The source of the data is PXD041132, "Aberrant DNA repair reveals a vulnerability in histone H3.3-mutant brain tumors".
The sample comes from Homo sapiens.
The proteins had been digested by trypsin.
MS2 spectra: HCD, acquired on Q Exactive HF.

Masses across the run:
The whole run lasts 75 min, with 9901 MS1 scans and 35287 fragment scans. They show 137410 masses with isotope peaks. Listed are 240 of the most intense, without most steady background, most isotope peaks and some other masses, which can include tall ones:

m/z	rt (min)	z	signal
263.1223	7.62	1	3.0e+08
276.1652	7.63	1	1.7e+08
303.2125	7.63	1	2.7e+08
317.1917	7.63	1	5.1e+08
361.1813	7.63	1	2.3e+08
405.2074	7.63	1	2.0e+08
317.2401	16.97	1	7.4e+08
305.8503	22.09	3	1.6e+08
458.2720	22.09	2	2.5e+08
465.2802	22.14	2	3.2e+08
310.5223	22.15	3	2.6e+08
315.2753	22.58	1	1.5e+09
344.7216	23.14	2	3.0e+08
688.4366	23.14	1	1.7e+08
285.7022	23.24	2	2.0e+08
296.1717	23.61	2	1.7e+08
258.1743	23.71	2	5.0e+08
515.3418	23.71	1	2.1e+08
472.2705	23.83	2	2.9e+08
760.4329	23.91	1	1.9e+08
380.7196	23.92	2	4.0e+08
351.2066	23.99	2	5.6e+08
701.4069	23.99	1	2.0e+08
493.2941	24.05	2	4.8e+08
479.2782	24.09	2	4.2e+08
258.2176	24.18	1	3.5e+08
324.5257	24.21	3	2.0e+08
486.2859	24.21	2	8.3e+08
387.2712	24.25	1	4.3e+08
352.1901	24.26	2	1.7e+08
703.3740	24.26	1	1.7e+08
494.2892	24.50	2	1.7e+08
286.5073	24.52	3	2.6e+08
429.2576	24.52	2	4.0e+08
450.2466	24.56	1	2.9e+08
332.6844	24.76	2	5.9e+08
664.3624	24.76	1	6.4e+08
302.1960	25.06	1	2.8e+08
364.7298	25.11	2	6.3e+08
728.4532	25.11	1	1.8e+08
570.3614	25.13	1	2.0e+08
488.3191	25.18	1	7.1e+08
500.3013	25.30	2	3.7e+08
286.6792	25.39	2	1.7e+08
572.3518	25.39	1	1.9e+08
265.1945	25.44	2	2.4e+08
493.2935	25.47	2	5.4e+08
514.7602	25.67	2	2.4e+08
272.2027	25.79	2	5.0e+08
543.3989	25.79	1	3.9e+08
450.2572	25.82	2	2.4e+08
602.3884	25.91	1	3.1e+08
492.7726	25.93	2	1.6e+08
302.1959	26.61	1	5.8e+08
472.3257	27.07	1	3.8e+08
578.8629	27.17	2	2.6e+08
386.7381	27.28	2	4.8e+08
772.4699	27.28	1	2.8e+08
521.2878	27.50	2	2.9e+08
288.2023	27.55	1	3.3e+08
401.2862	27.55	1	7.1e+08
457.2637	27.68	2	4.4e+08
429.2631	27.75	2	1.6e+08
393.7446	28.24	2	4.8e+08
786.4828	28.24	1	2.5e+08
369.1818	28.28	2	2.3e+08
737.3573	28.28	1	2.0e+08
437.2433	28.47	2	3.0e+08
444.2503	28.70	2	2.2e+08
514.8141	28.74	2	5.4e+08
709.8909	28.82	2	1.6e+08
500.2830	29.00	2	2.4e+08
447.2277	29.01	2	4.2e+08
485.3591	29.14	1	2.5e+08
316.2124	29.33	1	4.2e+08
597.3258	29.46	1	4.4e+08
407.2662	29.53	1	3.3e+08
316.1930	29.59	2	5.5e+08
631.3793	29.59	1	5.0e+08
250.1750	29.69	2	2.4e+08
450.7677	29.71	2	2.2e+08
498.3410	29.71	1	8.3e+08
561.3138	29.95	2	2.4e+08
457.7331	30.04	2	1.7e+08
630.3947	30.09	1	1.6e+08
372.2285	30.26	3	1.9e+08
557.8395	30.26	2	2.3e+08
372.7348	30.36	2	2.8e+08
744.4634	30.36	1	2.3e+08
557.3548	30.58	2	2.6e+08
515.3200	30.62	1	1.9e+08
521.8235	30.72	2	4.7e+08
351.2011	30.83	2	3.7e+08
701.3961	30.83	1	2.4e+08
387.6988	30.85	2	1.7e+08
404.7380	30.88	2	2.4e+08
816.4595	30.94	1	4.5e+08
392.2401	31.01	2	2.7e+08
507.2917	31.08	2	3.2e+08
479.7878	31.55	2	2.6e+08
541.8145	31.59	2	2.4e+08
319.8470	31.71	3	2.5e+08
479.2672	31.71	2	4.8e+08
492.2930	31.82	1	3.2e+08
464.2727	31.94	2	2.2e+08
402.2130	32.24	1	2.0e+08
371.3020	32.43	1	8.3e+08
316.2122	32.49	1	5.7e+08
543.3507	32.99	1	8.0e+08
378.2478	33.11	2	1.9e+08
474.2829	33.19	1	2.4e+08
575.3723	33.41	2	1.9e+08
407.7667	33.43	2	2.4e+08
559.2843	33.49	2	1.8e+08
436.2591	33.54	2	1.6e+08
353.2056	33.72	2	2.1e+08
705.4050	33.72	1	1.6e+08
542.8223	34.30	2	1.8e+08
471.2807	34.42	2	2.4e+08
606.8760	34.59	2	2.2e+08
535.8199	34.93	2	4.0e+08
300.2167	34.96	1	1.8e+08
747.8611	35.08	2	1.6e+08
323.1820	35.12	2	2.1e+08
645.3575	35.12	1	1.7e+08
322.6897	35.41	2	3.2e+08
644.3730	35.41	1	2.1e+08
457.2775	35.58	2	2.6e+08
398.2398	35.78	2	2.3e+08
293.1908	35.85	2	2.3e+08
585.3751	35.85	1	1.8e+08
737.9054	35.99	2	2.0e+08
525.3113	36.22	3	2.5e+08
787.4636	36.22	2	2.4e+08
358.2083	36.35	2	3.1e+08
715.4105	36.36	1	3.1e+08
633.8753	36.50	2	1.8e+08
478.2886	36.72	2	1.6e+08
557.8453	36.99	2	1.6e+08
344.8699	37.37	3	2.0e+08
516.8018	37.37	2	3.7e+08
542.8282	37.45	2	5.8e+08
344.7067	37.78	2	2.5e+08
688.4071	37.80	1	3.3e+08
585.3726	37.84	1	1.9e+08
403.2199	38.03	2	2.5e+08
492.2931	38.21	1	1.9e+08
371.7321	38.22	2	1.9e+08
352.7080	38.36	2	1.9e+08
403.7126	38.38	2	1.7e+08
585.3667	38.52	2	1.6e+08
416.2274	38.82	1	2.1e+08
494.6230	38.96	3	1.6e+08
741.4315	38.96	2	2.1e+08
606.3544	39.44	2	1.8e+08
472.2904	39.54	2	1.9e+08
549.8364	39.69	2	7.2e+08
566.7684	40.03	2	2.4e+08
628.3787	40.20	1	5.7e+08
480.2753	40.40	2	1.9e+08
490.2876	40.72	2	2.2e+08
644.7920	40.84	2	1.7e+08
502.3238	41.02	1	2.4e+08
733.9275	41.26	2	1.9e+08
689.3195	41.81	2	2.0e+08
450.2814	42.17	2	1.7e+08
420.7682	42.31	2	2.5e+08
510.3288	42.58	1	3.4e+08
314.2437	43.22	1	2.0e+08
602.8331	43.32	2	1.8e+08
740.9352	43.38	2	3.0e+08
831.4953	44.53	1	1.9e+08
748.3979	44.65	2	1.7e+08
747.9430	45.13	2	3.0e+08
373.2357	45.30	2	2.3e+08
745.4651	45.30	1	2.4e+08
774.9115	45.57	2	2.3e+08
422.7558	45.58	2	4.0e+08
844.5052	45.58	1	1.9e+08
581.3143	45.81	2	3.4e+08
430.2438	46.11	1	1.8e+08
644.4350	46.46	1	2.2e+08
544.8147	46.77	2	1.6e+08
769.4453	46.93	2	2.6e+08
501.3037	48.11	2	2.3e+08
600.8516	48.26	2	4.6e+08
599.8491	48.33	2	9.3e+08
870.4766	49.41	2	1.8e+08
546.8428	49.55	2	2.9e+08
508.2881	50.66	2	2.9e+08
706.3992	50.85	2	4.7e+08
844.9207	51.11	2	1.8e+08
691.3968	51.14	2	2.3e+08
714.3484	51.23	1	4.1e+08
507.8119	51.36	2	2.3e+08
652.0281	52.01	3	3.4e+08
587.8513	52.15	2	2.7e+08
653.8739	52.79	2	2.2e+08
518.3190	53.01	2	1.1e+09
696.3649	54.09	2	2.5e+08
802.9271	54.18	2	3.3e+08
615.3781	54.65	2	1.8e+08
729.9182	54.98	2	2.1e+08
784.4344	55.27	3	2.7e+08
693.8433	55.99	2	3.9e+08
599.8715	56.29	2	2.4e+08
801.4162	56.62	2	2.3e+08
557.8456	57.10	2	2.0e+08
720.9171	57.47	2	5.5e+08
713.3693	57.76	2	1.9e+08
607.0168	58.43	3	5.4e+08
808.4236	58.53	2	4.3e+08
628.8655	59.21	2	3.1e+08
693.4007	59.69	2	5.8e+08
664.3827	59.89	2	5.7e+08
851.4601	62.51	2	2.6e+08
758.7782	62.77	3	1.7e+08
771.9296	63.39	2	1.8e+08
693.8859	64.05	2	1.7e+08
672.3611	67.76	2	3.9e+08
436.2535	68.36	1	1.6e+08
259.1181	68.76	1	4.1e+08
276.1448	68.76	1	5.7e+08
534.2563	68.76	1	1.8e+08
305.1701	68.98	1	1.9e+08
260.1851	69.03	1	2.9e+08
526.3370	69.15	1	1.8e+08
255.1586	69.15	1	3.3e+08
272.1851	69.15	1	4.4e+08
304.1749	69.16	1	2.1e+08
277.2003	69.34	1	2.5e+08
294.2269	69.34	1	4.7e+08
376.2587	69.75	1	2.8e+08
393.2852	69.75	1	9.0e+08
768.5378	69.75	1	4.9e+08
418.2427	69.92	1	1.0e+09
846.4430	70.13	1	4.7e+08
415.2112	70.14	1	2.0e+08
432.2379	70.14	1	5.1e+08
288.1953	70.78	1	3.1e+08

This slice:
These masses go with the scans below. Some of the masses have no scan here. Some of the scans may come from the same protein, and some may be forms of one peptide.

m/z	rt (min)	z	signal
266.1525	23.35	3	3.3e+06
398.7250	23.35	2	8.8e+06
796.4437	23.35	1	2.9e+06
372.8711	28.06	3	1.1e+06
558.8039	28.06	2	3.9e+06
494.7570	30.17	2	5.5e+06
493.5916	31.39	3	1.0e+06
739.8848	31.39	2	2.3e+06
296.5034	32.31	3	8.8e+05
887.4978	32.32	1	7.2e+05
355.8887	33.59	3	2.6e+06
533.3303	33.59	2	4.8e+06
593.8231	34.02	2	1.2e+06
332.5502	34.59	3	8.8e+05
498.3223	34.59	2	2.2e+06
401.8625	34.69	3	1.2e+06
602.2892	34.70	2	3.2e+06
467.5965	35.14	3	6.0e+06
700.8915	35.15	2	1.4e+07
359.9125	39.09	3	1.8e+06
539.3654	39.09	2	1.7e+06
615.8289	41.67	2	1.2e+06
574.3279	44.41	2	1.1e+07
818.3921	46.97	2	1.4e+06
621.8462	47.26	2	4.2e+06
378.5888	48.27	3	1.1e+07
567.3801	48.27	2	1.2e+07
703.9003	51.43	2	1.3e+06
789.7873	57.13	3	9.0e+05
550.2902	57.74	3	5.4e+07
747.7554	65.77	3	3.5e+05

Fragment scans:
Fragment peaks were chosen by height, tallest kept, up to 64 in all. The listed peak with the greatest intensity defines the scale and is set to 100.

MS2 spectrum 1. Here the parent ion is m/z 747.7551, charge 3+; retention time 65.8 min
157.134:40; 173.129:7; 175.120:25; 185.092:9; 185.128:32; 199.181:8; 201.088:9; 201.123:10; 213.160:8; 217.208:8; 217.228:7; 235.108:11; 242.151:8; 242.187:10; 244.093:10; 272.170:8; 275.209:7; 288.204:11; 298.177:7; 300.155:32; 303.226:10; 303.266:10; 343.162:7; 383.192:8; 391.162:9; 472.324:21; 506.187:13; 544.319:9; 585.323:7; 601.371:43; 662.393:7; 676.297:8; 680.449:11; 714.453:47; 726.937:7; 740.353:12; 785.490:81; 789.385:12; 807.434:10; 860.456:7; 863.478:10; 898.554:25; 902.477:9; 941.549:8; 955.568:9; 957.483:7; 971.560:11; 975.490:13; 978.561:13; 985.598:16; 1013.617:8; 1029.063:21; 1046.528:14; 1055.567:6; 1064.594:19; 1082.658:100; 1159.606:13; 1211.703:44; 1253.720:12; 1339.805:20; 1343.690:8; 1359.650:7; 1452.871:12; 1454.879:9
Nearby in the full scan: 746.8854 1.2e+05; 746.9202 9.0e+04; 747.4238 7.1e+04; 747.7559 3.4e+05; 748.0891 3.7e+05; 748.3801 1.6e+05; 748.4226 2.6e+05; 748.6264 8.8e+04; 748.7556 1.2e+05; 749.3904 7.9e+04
Annotation:
mz,ion
175.120,y1
288.204,y2
472.324,y3
601.371,y4
714.453,y5
785.490,y6
985.598,y8
1082.658,y9
1211.703,y10
1339.805,y11
1452.871,y12
726.937,y12++
971.560,y16++
1029.063,y17++
1064.594,y18++
185.128,b2
300.155,b3
789.385,b7
902.477,b8
1159.606,b10
1343.690,b12
1055.567,y18-H2O++
157.134,a2
173.129,internal SI-CO
185.092,internal PS
201.123,internal SI
213.160,internal VL
242.187,internal LK
244.093,internal QD
298.177,internal PSI
343.162,internal QDV
391.162,internal DFQ
506.187,internal DFQD
Top candidate: IADFQDVLKEPSIALEK[+56.0262]LR
Posterior probability: 90%
Source protein: TBC1 domain family member 13 (TBC1D13, Q9NVG8)

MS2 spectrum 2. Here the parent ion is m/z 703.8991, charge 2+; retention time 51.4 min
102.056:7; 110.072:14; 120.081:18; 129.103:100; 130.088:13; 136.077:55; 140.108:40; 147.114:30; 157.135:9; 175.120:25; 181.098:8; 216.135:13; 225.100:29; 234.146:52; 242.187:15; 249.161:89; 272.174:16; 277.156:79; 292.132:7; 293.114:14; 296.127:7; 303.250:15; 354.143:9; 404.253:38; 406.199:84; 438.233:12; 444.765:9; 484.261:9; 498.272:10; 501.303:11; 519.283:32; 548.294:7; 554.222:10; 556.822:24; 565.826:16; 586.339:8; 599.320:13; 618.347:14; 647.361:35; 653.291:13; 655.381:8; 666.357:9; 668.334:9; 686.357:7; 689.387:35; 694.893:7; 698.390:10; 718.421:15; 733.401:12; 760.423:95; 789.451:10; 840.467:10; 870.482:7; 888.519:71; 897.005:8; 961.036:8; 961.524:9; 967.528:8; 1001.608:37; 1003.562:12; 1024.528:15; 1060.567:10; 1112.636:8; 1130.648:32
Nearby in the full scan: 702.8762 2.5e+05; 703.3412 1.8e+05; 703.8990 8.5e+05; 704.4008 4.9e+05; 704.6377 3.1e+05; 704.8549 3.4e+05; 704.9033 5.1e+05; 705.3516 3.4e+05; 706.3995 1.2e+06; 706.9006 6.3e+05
Annotation:
mz,ion
147.114,y1
234.146,y2
404.253,y4
618.347,y6
689.387,y7
760.423,y8
1001.608,y10
501.303,y10++
1130.648,y11
565.826,y11++
647.361,y12++
277.156,b2
406.199,b3
519.283,b4
718.421,b6
789.451,b7
888.519,b8
444.765,b8++
1060.567,b10
129.103,y1-H2O
130.088,y1-NH3
216.135,y2-H2O
1112.636,y11-H2O
556.822,y11-H2O++
249.161,a2
694.893,parent-H2O++
242.187,internal LK
293.114,internal YE
102.056,Imm-E
136.077,Imm-Y
Top candidate: LYELKAAVDGLSK
Posterior probability: 99%
Source protein: Aminoacyl tRNA synthase complex-interacting multifunctional protein 2 (AIMP2, Q13155)

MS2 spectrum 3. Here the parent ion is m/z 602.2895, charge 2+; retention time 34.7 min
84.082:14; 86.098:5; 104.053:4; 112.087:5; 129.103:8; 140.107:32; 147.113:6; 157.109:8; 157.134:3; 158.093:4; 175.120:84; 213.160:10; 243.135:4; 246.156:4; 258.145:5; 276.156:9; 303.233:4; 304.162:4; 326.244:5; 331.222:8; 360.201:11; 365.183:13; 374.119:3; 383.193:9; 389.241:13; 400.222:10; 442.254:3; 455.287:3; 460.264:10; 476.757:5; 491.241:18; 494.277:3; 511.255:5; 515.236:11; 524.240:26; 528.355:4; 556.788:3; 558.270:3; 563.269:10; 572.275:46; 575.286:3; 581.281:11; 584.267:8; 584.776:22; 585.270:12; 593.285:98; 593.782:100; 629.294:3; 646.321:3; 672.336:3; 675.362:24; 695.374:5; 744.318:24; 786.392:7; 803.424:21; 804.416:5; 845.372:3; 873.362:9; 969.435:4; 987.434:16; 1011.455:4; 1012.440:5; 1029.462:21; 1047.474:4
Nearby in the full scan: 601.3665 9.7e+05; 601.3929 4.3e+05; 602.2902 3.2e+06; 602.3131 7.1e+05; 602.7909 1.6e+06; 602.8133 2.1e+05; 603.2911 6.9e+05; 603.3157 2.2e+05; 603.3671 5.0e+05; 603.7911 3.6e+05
Annotation:
mz,ion
175.120,y1
331.222,y2
460.264,y3
575.286,y4
374.119,b3
629.294,b5
744.318,b6
873.362,b7
1029.462,b8
515.236,b8++
157.109,y1-H2O
158.093,y1-NH3
442.254,y3-H2O
558.270,y4-NH3
1011.455,b8-H2O
1012.440,b8-NH3
845.372,a7
593.285,parent-H2O++
593.782,parent-NH3++
104.053,Imm-M
112.087,Imm-R-NH3
Top candidate: [-17.0265]-QMMVRDERR
Posterior probability: 95%
Source protein: Calumenin (CALU, O43852)

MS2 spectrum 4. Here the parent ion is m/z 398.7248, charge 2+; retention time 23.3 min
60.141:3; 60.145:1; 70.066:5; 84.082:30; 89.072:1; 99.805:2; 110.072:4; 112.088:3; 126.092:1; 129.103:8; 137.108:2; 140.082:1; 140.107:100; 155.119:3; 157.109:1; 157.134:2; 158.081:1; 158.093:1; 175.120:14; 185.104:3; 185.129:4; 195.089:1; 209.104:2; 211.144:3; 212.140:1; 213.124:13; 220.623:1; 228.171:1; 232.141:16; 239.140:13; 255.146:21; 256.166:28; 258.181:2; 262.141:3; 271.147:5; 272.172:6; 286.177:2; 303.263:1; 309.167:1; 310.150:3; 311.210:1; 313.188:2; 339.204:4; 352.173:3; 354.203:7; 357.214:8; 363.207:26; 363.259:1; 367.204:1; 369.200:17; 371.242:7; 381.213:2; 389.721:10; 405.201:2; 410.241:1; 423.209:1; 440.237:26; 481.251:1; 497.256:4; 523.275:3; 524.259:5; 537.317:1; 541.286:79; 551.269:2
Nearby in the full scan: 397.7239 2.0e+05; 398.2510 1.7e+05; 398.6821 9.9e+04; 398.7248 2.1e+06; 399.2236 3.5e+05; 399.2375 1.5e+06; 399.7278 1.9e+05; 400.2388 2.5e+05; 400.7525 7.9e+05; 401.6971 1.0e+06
Annotation:
mz,ion
175.120,y1
232.141,y2
369.200,y3
440.237,y4
220.623,y4++
541.286,y5
271.147,y5++
363.207,y6++
256.166,b2
357.214,b3
157.109,y1-H2O
158.093,y1-NH3
352.173,y3-NH3
423.209,y4-NH3
523.275,y5-H2O
524.259,y5-NH3
262.141,y5-H2O++
354.203,y6-H2O++
239.140,b2-NH3
339.204,b3-H2O
410.241,b4-H2O
228.171,a2
389.721,parent-H2O++
195.089,internal HG
209.104,internal AH
258.181,internal K[+56.0262]T-CO
286.177,internal K[+56.0262]T
310.150,internal TAH
110.072,Imm-H
112.088,Imm-R-NH3
Top candidate: AK[+56.0262]TAHGR
Posterior probability: 90%
Source protein: Probable rRNA-processing protein EBP2 (EBNA1BP2, Q99848)

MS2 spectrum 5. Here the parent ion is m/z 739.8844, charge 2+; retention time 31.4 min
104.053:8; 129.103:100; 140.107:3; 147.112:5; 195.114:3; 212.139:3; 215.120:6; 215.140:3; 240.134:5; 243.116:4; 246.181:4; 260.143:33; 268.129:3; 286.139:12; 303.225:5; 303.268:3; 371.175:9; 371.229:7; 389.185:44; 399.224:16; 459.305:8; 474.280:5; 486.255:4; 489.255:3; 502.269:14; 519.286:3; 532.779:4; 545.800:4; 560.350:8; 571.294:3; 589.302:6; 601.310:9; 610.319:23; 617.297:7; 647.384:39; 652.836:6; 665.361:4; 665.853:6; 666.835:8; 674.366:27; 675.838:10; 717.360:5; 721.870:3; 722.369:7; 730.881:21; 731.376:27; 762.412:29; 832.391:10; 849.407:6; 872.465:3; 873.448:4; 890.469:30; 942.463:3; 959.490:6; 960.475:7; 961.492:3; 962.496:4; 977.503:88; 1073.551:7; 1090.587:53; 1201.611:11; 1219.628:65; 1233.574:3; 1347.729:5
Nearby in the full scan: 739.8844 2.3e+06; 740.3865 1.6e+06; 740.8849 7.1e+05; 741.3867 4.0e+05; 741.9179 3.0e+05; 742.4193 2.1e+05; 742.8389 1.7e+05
Annotation:
mz,ion
147.112,y1
246.181,y2
459.305,y4
560.350,y5
647.384,y6
762.412,y7
890.469,y8
977.503,y9
489.255,y9++
1090.587,y10
545.800,y10++
1219.628,y11
610.319,y11++
1347.729,y12
674.366,y12++
260.143,b2
389.185,b3
502.269,b4
589.302,b5
717.360,b6
832.391,b7
617.297,b11++
666.835,b12++
129.103,y1-H2O
872.465,y8-H2O
873.448,y8-NH3
959.490,y9-H2O
960.475,y9-NH3
1073.551,y10-NH3
1201.611,y11-H2O
601.310,y11-H2O++
665.361,y12-H2O++
665.853,y12-NH3++
243.116,b2-NH3
371.175,b3-H2O
571.294,b5-H2O
730.881,parent-H2O++
731.376,parent-NH3++
371.229,internal KEL
104.053,Imm-M
Top candidate: MKELSQDSTGRVK
Posterior probability: 99%
Source protein: Spermine synthase (SMS, P52788)

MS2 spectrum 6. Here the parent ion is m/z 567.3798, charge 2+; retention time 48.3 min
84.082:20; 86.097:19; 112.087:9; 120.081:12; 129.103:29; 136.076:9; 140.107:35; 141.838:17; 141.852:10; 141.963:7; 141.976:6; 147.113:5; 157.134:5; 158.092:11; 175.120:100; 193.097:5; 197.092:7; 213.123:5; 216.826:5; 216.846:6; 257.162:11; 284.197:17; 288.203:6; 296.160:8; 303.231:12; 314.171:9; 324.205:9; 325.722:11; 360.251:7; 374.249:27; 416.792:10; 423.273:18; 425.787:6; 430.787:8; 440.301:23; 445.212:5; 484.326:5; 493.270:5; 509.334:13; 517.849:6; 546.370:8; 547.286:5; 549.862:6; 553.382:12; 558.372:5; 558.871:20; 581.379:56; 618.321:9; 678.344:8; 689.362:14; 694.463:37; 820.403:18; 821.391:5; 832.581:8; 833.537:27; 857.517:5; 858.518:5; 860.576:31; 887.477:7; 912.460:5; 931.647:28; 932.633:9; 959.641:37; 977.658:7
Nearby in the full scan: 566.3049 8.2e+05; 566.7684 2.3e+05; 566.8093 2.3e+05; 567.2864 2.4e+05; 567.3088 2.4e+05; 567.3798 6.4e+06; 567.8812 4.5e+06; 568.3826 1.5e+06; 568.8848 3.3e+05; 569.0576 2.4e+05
Annotation:
mz,ion
175.120,y1
484.326,y4
581.379,y5
694.463,y6
425.787,y7++
517.849,y8++
284.197,b2
440.301,b3
553.382,b4
325.722,b5++
374.249,b6++
860.576,b7
430.787,b7++
959.641,b8
158.092,y1-NH3
257.162,y2-NH3
833.537,y7-NH3
509.334,y8-NH3++
423.273,b3-NH3
832.581,a7
931.647,a8
558.372,parent-H2O++
558.871,parent-NH3++
86.097,Imm-L/I
112.087,Imm-R-NH3
Top candidate: VK[+56.0262]RLPPIVR
Posterior probability: 90%
Source protein: Spermine synthase (SMS, P52788)

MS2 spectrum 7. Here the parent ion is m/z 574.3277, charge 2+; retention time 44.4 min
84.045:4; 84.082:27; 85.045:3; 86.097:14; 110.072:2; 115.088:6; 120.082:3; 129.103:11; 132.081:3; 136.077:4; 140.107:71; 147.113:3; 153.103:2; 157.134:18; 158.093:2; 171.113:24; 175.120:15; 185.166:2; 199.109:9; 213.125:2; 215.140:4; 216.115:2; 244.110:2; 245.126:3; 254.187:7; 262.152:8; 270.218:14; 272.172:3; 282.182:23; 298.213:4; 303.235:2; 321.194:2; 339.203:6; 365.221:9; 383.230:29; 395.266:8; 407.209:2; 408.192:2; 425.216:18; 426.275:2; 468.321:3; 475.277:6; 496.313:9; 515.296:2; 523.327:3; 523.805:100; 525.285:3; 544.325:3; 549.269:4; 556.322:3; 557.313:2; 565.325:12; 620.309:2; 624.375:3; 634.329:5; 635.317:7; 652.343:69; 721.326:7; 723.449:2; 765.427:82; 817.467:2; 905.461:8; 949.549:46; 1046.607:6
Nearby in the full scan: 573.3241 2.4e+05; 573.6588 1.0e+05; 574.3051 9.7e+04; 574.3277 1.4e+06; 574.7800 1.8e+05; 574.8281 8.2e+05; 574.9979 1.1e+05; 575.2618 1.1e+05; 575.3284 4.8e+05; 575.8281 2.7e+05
Annotation:
mz,ion
175.120,y1
262.152,y2
425.216,y3
652.343,y5
765.427,y6
949.549,y7
475.277,y7++
1046.607,y8
523.805,y8++
199.109,b2
383.230,b3
496.313,b4
624.375,b5
723.449,b6
158.093,y1-NH3
245.126,y2-NH3
407.209,y3-H2O
408.192,y3-NH3
634.329,y5-H2O
635.317,y5-NH3
515.296,y8-NH3++
365.221,b3-H2O
171.113,a2
468.321,a4
565.325,parent-H2O++
254.187,internal PK[+56.0262]-CO
270.218,internal K[+56.0262]I-CO
282.182,internal PK[+56.0262]
298.213,internal K[+56.0262]I
395.266,internal PK[+56.0262]I
426.275,internal K[+56.0262]IQ
523.327,internal PK[+56.0262]IQ
84.045,Imm-Q-NH3
86.097,Imm-L/I
136.077,Imm-Y
Top candidate: TPK[+56.0262]IQVYSR
Posterior probability: 90%
Source protein: Beta-2-microglobulin (B2M, P61769)

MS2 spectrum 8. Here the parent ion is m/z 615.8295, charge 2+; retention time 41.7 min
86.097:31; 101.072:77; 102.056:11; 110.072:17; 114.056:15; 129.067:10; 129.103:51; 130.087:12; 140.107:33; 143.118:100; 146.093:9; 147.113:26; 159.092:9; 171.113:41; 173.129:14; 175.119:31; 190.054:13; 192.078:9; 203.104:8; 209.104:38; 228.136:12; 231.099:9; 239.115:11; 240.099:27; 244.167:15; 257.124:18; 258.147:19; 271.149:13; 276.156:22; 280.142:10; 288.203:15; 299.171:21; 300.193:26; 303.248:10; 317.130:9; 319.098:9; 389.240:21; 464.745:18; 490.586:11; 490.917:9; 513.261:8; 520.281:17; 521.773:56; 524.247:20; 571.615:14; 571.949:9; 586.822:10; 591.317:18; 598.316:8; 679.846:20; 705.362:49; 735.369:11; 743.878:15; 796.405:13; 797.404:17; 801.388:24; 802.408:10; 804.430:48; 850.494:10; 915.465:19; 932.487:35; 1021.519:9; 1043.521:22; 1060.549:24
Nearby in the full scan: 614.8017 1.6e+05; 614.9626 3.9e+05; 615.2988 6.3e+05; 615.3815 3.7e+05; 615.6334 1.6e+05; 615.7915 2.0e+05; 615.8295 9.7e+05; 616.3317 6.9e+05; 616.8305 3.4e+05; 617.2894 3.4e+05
Annotation:
mz,ion
147.113,y1
276.156,y2
389.240,y3
520.281,y4
591.317,y5
705.362,y6
804.430,y7
932.487,y8
1060.549,y9
171.113,b2
299.171,b3
129.103,y1-H2O
130.087,y1-NH3
258.147,y2-H2O
915.465,y8-NH3
1043.521,y9-NH3
521.773,y9-H2O++
143.118,a2
228.136,internal VQ
257.124,internal QQ
317.130,internal NAM
86.097,Imm-L/I
101.072,Imm-Q
102.056,Imm-E
Top candidate: AVQQVNAMIEK
Posterior probability: 99%
Source protein: Deoxyhypusine synthase (DHPS, P49366)

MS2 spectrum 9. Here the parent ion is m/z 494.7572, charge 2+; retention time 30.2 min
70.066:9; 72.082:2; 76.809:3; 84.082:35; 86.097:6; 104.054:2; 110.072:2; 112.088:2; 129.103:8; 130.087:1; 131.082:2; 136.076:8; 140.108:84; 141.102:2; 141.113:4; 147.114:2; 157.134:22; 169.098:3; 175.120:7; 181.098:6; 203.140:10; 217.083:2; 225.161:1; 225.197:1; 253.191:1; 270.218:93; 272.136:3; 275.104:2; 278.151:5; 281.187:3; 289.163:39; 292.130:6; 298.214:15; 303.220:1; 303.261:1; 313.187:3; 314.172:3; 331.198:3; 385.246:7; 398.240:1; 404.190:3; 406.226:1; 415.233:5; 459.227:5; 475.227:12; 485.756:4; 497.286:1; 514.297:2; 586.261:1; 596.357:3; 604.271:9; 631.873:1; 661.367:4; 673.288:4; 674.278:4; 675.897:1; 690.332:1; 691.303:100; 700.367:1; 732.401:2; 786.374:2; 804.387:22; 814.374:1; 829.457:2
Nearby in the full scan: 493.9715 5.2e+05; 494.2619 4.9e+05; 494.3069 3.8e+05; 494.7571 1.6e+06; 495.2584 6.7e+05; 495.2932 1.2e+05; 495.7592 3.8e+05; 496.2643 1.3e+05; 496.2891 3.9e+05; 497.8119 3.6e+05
Annotation:
mz,ion
175.120,y1
289.163,y2
404.190,y3
475.227,y4
604.271,y5
691.303,y6
804.387,y7
298.214,b2
385.246,b3
272.136,y2-NH3
586.261,y5-H2O
673.288,y6-H2O
674.278,y6-NH3
786.374,y7-H2O
281.187,b2-NH3
157.134,a1
270.218,a2
485.756,parent-H2O++
217.083,internal SE
86.097,Imm-L/I
112.088,Imm-R-NH3
Top candidate: K[+56.0262]LSEADNR
Posterior probability: 90%
Source protein: Translocon-associated protein subunit gamma (SSR3, Q9UNL2)

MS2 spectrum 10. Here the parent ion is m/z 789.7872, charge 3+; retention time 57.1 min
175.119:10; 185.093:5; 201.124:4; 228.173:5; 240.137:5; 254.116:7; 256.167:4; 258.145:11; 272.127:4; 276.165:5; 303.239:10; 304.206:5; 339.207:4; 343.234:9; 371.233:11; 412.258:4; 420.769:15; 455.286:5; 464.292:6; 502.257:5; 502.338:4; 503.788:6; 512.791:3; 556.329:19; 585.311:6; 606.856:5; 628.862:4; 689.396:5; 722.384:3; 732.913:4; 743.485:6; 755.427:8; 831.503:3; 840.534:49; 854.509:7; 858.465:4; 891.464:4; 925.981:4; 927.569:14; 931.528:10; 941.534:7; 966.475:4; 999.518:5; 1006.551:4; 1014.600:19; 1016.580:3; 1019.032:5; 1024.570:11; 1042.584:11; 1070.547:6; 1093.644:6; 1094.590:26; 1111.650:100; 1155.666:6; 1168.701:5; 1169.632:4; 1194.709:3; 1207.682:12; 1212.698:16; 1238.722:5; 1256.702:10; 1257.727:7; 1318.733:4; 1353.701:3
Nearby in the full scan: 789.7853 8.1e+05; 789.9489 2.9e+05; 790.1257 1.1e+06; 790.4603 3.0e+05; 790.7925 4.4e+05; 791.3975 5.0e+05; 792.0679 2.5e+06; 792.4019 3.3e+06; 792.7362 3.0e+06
Annotation:
mz,ion
175.119,y1
276.165,y2
502.338,y4
743.485,y6
840.534,y7
420.769,y7++
927.569,y8
464.292,y8++
1014.600,y9
1111.650,y10
556.329,y10++
1212.698,y11
606.856,y11++
228.173,b2
755.427,b7
854.509,b8
941.534,b9
1042.584,b10
1155.666,b11
1256.702,b12
628.862,b12++
412.258,y7-NH3++
455.286,y8-H2O++
1093.644,y10-H2O
1024.570,b10-H2O
512.791,b10-H2O++
1238.722,b12-H2O
185.093,internal SP
201.124,internal TV
254.116,internal PSS-H2O
272.127,internal PSS
339.207,internal PGK[+56.0262]
371.233,internal KLE
Top candidate: VKLESPTVSTLTPSSPGK[+56.0262]LLTR
Posterior probability: 90%
Source protein: Pyrroline-5-carboxylate reductase 2 (PYCR2, Q96C36)

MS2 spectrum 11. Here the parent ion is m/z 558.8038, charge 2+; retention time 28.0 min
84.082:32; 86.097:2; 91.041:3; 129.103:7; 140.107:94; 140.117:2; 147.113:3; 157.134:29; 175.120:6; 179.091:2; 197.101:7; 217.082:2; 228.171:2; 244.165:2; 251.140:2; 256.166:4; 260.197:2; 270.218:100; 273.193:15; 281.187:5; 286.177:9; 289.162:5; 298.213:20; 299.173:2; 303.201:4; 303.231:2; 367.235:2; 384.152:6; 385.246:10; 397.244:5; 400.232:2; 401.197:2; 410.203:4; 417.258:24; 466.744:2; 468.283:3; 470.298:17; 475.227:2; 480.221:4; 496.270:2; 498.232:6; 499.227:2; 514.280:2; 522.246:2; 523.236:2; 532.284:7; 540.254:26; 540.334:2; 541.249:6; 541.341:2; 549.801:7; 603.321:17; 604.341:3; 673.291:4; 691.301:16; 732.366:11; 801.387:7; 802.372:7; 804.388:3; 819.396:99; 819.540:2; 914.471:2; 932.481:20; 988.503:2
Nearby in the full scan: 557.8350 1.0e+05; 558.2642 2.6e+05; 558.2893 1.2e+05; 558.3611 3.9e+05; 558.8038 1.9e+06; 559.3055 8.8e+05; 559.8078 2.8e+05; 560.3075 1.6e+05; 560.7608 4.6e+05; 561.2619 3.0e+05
Against scan 9, this peptide measures about 128.09 Da heavier. Shared peaks include scan 9's b2 and b3. Moved by the same mass: scan 9's y2 to 417.258 (y3 here), y3 to 532.284 (y4 here), y4 to 603.321 (y5 here), y5 to 732.366 (y6 here), y6 to 819.396 (y7 here).
Annotation:
mz,ion
147.113,y1
417.258,y3
532.284,y4
603.321,y5
732.366,y6
819.396,y7
410.203,y7++
932.481,y8
466.744,y8++
298.213,b2
385.246,b3
129.103,y1-H2O
400.232,y3-NH3
801.387,y7-H2O
802.372,y7-NH3
401.197,y7-H2O++
914.471,y8-H2O
281.187,b2-NH3
367.235,b3-H2O
157.134,a1
270.218,a2
549.801,parent-H2O++
217.082,internal SE
84.082,Imm-K-NH3
86.097,Imm-L/I
Top candidate: K[+56.0262]LSEADNRK
Posterior probability: 90%
Source protein: Translocon-associated protein subunit gamma (SSR3, Q9UNL2)

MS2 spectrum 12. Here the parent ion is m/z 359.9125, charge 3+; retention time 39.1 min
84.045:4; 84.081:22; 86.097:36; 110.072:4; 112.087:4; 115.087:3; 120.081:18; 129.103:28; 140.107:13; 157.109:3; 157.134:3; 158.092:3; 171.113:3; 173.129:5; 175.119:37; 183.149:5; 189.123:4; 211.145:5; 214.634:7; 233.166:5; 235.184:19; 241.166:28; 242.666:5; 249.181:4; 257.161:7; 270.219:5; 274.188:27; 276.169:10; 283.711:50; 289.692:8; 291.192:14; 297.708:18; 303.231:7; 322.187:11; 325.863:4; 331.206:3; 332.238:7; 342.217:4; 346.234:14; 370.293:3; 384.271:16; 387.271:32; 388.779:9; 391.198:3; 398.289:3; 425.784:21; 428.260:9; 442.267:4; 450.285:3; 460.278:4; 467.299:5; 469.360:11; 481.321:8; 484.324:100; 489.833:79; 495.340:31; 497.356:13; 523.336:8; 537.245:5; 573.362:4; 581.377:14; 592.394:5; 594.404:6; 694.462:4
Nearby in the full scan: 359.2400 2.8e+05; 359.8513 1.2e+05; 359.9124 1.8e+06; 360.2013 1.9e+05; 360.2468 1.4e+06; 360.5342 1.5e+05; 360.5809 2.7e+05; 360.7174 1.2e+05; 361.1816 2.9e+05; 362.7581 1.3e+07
Compared with scan 6, this peptide measures about 56.03 Da lighter. Recurring here: that scan's y1, y4, y5, y6 and y7++. Shifted by that mass, divided by the ion's charge: that scan's b3 to 384.271, b4 to 497.356, b5++ to 297.708, b6++ to 346.234, y8++ to 489.833.
Annotation:
mz,ion
175.119,y1
274.188,y2
387.271,y3
484.324,y4
242.666,y4++
581.377,y5
291.192,y5++
694.462,y6
425.784,y7++
489.833,y8++
384.271,b3
497.356,b4
249.181,b4++
594.404,b5
297.708,b5++
346.234,b6++
157.109,y1-H2O
158.092,y1-NH3
257.161,y2-NH3
467.299,y4-NH3
481.321,y8-NH3++
211.145,b2-NH3
469.360,a4
398.289,internal KRL
495.340,internal KRLP
84.081,Imm-K-NH3
86.097,Imm-L/I
112.087,Imm-R-NH3
Top candidate: VKRLPPIVR
Posterior probability: 99%
Source protein: Spermine synthase (SMS, P52788)

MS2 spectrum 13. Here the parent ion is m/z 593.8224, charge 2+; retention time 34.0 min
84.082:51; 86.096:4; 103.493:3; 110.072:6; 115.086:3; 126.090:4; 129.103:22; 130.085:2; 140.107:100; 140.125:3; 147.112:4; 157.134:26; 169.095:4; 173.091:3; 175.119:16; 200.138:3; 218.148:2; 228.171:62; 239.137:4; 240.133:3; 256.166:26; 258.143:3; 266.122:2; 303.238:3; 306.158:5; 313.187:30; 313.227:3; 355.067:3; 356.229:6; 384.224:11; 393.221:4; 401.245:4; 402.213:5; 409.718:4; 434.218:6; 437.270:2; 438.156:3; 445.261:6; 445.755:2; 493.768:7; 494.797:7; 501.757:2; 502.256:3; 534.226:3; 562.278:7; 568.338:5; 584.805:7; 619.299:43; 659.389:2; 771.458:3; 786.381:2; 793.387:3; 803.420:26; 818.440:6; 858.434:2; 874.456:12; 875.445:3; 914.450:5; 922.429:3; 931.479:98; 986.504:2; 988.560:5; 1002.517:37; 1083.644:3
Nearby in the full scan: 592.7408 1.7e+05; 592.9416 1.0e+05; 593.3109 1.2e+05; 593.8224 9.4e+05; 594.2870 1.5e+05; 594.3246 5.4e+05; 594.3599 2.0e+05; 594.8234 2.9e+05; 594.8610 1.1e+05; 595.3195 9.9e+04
Annotation:
mz,ion
175.119,y1
306.158,y2
434.218,y3
562.278,y4
619.299,y5
803.420,y6
402.213,y6++
874.456,y7
931.479,y8
1002.517,y9
501.757,y9++
256.166,b2
313.187,b3
384.224,b4
914.450,y8-NH3
239.137,b2-NH3
157.134,a1
228.171,a2
356.229,a4
Top candidate: K[+56.0262]AGAK[+56.0262]GQQMR
Posterior probability: 90%
Source protein: Probable rRNA-processing protein EBP2 (EBNA1BP2, Q99848)

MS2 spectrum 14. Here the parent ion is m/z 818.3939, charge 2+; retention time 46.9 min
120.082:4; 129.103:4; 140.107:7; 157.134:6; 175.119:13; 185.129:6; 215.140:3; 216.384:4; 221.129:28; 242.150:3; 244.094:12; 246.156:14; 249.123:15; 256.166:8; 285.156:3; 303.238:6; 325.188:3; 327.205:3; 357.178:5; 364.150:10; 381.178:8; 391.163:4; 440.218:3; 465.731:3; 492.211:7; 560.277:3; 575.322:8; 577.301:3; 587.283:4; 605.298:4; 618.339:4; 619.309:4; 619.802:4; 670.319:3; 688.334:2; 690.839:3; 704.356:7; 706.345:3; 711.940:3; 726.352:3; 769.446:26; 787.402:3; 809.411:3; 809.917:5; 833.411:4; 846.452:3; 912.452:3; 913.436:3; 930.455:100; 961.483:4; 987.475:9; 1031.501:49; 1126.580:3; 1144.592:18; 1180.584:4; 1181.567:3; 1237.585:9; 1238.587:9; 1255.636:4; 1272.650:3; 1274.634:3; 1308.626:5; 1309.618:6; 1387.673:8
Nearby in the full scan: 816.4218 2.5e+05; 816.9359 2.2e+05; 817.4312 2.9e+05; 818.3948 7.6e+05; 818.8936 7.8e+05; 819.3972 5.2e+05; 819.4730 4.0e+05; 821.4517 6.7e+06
Annotation:
mz,ion
175.119,y1
575.322,y4
704.356,y5
833.411,y6
930.455,y7
465.731,y7++
1031.501,y8
1144.592,y9
1272.650,y10
1387.673,y11
249.123,b2
364.150,b3
492.211,b4
605.298,b5
706.345,b6
912.452,y7-H2O
913.436,y7-NH3
1126.580,y9-H2O
1255.636,y10-NH3
587.283,b5-H2O
688.334,b6-H2O
221.129,a2
577.301,a5
215.140,internal LT
242.150,internal QL
244.094,internal DQ
357.178,internal DQL
391.163,internal FDQ
120.082,Imm-F
Top candidate: TFDQLTPEESK[+56.0262]ER
Posterior probability: 90%
Source protein: Calumenin (CALU, O43852)

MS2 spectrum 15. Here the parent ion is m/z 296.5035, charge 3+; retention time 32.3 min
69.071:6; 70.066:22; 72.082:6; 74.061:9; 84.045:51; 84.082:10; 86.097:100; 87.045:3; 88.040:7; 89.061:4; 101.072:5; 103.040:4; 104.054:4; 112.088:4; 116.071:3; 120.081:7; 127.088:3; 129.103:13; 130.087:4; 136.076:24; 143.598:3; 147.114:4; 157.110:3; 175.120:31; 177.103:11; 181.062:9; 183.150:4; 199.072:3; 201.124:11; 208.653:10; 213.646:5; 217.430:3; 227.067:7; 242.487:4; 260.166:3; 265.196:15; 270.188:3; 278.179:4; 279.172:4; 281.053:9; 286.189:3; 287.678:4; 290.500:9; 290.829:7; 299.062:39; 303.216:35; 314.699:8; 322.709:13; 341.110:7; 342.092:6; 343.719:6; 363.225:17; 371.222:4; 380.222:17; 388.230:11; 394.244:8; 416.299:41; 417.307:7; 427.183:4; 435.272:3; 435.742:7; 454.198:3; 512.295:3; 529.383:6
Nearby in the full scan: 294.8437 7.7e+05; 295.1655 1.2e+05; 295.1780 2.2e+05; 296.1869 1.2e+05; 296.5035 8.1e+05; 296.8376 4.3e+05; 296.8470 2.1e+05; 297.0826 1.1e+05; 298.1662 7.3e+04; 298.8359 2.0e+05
Annotation:
mz,ion
175.120,y1
303.216,y2
416.299,y3
208.653,y3++
529.383,y4
265.196,y4++
322.709,y5++
380.222,y6++
157.110,y1-H2O
286.189,y2-NH3
143.598,y2-NH3++
371.222,y6-H2O++
227.067,b2-NH3
341.110,b3-H2O
342.092,b3-NH3
454.198,b4-H2O
101.072,a1
290.500,parent-H2O+++
290.829,parent-NH3+++
84.045,Imm-Q-NH3
84.082,Imm-K-NH3
86.097,Imm-L/I
88.040,Imm-D
112.088,Imm-R-NH3
Top candidate: QDDILKR
Posterior probability: 99%
Source protein: Aminoacyl tRNA synthase complex-interacting multifunctional protein 2 (AIMP2, Q13155)

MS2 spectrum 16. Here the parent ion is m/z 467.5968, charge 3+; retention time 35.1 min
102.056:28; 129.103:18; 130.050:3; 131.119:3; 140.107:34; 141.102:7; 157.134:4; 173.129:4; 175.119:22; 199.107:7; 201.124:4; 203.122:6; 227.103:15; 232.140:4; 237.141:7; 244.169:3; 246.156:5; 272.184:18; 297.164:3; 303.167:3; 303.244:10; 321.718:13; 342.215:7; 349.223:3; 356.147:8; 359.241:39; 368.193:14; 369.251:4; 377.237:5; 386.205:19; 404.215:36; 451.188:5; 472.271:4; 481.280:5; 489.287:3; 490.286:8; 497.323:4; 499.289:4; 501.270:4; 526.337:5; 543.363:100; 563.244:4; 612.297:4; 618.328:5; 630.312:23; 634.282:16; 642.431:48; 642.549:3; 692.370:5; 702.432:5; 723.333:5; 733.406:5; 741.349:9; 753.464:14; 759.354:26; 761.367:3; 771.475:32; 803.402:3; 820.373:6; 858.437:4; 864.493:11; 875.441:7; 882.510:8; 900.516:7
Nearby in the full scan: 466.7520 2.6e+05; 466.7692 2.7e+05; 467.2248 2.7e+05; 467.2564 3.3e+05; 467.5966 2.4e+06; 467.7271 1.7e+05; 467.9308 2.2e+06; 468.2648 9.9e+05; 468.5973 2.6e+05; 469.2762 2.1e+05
Annotation:
mz,ion
175.119,y1
359.241,y2
543.363,y4
272.184,y4++
642.431,y5
321.718,y5++
771.475,y6
900.516,y7
759.354,b7
858.437,b8
342.215,y2-NH3
526.337,y4-NH3
753.464,y6-H2O
377.237,y6-H2O++
882.510,y7-H2O
741.349,b7-H2O
369.251,internal AIK[+56.0262]
102.056,Imm-E
Top candidate: SVASREEVAIK[+56.0262]R
Posterior probability: 90%
Source protein: Histidine--tRNA ligase, mitochondrial (HARS2, P49590)

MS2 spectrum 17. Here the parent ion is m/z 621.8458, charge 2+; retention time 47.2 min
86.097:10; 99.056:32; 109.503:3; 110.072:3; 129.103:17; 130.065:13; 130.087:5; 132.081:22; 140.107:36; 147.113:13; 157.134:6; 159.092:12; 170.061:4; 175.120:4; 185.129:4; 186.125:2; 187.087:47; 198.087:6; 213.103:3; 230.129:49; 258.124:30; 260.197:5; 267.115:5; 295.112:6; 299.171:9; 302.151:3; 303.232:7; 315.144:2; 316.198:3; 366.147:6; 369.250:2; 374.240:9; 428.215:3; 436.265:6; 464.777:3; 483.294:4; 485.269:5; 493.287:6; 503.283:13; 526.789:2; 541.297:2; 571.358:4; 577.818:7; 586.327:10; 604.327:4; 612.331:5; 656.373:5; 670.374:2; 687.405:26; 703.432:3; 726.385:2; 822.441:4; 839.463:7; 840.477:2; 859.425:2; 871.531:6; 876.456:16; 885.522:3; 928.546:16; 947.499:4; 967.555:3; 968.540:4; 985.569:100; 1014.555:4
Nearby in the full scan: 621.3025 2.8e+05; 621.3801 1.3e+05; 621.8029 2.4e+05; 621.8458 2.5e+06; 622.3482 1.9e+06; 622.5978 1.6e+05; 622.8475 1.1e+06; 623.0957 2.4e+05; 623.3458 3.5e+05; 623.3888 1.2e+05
Annotation:
mz,ion
147.113,y1
260.197,y2
374.240,y3
503.283,y4
687.405,y5
871.531,y6
436.265,y6++
928.546,y7
464.777,y7++
985.569,y8
493.287,y8++
586.327,y9++
258.124,b2
315.144,b3
129.103,y1-H2O
130.087,y1-NH3
485.269,y4-H2O
670.374,y5-NH3
967.555,y8-H2O
968.540,y8-NH3
577.818,y9-NH3++
230.129,a2
299.171,internal GGK[+56.0262]
369.250,internal K[+56.0262]K[+56.0262]
428.215,internal K[+56.0262]EN
483.294,internal GGK[+56.0262]K[+56.0262]
541.297,internal K[+56.0262]ENL
612.331,internal K[+56.0262]K[+56.0262]EN
86.097,Imm-L/I
159.092,Imm-W
Top candidate: AWGGK[+56.0262]K[+56.0262]ENLK
Posterior probability: 90%
Source protein: Fructose-bisphosphate aldolase A (ALDOA, P04075)

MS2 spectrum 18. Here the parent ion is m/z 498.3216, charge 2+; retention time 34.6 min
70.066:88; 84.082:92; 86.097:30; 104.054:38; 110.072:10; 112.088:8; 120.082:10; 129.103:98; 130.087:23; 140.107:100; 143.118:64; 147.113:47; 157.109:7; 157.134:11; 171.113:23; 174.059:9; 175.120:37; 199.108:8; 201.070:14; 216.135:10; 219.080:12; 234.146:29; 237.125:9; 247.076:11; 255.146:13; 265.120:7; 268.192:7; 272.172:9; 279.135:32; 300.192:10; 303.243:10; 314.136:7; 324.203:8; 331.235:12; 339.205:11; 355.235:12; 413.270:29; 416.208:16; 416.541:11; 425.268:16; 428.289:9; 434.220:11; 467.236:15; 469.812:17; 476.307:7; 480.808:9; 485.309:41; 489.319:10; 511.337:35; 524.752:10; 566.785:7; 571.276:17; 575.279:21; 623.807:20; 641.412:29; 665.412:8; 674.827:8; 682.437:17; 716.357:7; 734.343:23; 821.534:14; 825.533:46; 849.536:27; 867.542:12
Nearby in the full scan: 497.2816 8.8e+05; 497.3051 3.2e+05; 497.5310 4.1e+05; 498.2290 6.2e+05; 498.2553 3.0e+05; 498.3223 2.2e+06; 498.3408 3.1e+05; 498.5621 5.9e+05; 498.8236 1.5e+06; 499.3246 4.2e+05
Annotation:
mz,ion
147.113,y1
331.235,y2
485.309,y4
641.412,y5
825.533,y6
413.270,y6++
469.812,y7++
171.113,b2
355.235,b3
511.337,b4
665.412,b6
849.536,b7
425.268,b7++
129.103,y1-H2O
130.087,y1-NH3
324.203,b6-H2O++
143.118,a2
821.534,a7
489.319,parent-H2O++
339.205,internal PGK[+56.0262]
70.066,Imm-P
84.082,Imm-K-NH3
86.097,Imm-L/I
112.088,Imm-R-NH3
Top candidate: GLK[+56.0262]RPGK[+56.0262]K
Posterior probability: 90%
Source protein: Probable rRNA-processing protein EBP2 (EBNA1BP2, Q99848)

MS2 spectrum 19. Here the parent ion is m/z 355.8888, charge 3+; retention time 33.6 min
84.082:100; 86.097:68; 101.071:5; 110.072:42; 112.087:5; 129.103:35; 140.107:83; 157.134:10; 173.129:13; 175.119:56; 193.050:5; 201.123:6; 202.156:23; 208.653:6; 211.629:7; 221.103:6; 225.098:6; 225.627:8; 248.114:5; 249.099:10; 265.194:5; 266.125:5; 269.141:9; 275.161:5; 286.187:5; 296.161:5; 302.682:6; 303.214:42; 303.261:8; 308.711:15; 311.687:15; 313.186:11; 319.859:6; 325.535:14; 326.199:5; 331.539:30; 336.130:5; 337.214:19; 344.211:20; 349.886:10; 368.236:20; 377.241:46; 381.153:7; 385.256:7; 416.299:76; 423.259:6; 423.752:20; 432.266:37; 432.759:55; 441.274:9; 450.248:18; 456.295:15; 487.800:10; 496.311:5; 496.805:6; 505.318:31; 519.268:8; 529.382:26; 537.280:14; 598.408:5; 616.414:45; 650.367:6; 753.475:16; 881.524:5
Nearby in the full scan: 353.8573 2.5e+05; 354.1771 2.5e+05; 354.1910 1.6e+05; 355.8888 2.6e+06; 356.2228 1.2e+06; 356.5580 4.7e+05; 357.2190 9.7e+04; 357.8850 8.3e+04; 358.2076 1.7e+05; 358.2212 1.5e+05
Annotation:
mz,ion
175.119,y1
303.214,y2
416.299,y3
208.653,y3++
529.382,y4
265.194,y4++
616.414,y5
308.711,y5++
753.475,y6
377.241,y6++
881.524,y7
441.274,y7++
313.186,b2
450.248,b3
225.627,b3++
537.280,b4
269.141,b4++
650.367,b5
286.187,y2-NH3
598.408,y5-H2O
368.236,y6-H2O++
432.266,y7-H2O++
432.759,y7-NH3++
296.161,b2-NH3
519.268,b4-H2O
157.134,a1
349.886,parent-H2O+++
173.129,internal SL-CO
201.123,internal SL
225.098,internal HS
266.125,internal QH
84.082,Imm-K-NH3
86.097,Imm-L/I
101.071,Imm-Q
110.072,Imm-H
112.087,Imm-R-NH3
Top candidate: K[+56.0262]QHSLLKR
Posterior probability: 60%
Lower-ranked matches: [+56.0262]-KQHSLLKR [25%]
Localization is not certain.
Source protein: Small ribosomal subunit protein uS19 (RPS15, P62841)

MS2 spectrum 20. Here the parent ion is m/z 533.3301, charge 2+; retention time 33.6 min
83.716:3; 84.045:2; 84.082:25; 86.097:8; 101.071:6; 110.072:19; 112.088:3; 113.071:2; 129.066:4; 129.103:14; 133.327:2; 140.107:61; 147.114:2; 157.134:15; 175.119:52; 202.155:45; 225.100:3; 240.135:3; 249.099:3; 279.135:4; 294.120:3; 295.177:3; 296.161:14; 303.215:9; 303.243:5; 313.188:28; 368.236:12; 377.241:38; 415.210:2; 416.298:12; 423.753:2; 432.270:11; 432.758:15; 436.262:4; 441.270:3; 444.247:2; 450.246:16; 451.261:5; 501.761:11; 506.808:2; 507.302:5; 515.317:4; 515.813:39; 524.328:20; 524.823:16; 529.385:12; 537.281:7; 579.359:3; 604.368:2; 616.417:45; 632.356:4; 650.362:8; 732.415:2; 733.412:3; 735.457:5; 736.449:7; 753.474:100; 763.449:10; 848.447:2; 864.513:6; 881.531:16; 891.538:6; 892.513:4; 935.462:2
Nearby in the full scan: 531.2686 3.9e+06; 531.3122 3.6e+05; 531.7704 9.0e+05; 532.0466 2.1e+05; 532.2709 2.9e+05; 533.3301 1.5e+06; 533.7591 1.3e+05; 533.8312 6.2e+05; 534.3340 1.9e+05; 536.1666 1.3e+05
Annotation:
mz,ion
175.119,y1
303.215,y2
416.298,y3
529.385,y4
616.417,y5
753.474,y6
377.241,y6++
881.531,y7
441.270,y7++
313.188,b2
450.246,b3
537.281,b4
650.362,b5
763.449,b6
891.538,b7
735.457,y6-H2O
736.449,y6-NH3
368.236,y6-H2O++
864.513,y7-NH3
432.270,y7-H2O++
432.758,y7-NH3++
295.177,b2-H2O
296.161,b2-NH3
632.356,b5-H2O
157.134,a1
524.328,parent-H2O++
524.823,parent-NH3++
225.100,internal HS
84.045,Imm-Q-NH3
84.082,Imm-K-NH3
86.097,Imm-L/I
101.071,Imm-Q
110.072,Imm-H
112.088,Imm-R-NH3
Top candidate: K[+56.0262]QHSLLKR
Posterior probability: 85%
Lower-ranked matches: [+56.0262]-KQHSLLKR [5%]
Localization is not certain.
Source protein: Small ribosomal subunit protein uS19 (RPS15, P62841)

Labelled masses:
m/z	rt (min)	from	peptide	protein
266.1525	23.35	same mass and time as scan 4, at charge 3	AK[+56.0262]TAHGR	EBNA1BP2
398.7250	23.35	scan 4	AK[+56.0262]TAHGR	EBNA1BP2
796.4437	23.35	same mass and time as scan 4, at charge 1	AK[+56.0262]TAHGR	EBNA1BP2
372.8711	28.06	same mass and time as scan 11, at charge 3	K[+56.0262]LSEADNRK	SSR3
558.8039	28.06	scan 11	K[+56.0262]LSEADNRK	SSR3
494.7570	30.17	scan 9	K[+56.0262]LSEADNR	SSR3
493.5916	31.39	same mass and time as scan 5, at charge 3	MKELSQDSTGRVK	SMS
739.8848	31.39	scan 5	MKELSQDSTGRVK	SMS
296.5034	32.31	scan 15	QDDILKR	AIMP2
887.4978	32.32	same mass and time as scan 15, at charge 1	QDDILKR	AIMP2
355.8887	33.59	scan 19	K[+56.0262]QHSLLKR (site uncertain)	RPS15
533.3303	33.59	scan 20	K[+56.0262]QHSLLKR (site uncertain)	RPS15
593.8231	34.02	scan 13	K[+56.0262]AGAK[+56.0262]GQQMR	EBNA1BP2
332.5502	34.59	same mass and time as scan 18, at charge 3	GLK[+56.0262]RPGK[+56.0262]K	EBNA1BP2
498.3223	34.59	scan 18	GLK[+56.0262]RPGK[+56.0262]K	EBNA1BP2
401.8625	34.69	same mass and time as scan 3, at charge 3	[-17.0265]-QMMVRDERR	CALU
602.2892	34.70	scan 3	[-17.0265]-QMMVRDERR	CALU
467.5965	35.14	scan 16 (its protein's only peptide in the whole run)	SVASREEVAIK[+56.0262]R	HARS2 (rests on one peptide)
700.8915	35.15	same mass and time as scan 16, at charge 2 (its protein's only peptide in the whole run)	SVASREEVAIK[+56.0262]R	HARS2 (rests on one peptide)
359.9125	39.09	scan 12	VKRLPPIVR	SMS
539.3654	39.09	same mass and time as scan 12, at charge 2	VKRLPPIVR	SMS
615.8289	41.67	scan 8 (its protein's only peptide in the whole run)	AVQQVNAMIEK	DHPS (rests on one peptide)
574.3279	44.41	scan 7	TPK[+56.0262]IQVYSR	B2M
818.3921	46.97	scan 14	TFDQLTPEESK[+56.0262]ER	CALU
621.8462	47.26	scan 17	AWGGK[+56.0262]K[+56.0262]ENLK	ALDOA
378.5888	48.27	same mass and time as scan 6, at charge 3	VK[+56.0262]RLPPIVR	SMS
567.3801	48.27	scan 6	VK[+56.0262]RLPPIVR	SMS
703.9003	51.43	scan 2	LYELKAAVDGLSK	AIMP2
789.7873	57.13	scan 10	VKLESPTVSTLTPSSPGK[+56.0262]LLTR	PYCR2
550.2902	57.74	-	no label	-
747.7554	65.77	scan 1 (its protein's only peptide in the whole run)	IADFQDVLKEPSIALEK[+56.0262]LR	TBC1D13 (rests on one peptide)

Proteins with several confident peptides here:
- Scans 2 and 15: 2 peptides of Aminoacyl tRNA synthase complex-interacting multifunctional protein 2 (AIMP2, Q13155). These scans cover residues 59-78 of its 320 residues.
- Scans 3 and 14: 2 peptides of Calumenin (CALU, O43852). These scans cover residues 60-72 and 151-159 of its 315 residues.
- Scans 4, 13 and 18: 3 peptides of Probable rRNA-processing protein EBP2 (EBNA1BP2, Q99848). These scans cover residues 225-234 and 273-287 of its 306 residues.
- Scans 5, 6 and 12: 2 peptides of Spermine synthase (SMS, P52788). These scans cover residues 97-116 of its 366 residues.
- Scans 9 and 11: 2 peptides of Translocon-associated protein subunit gamma (SSR3, Q9UNL2). These scans cover residues 103-111 of its 185 residues.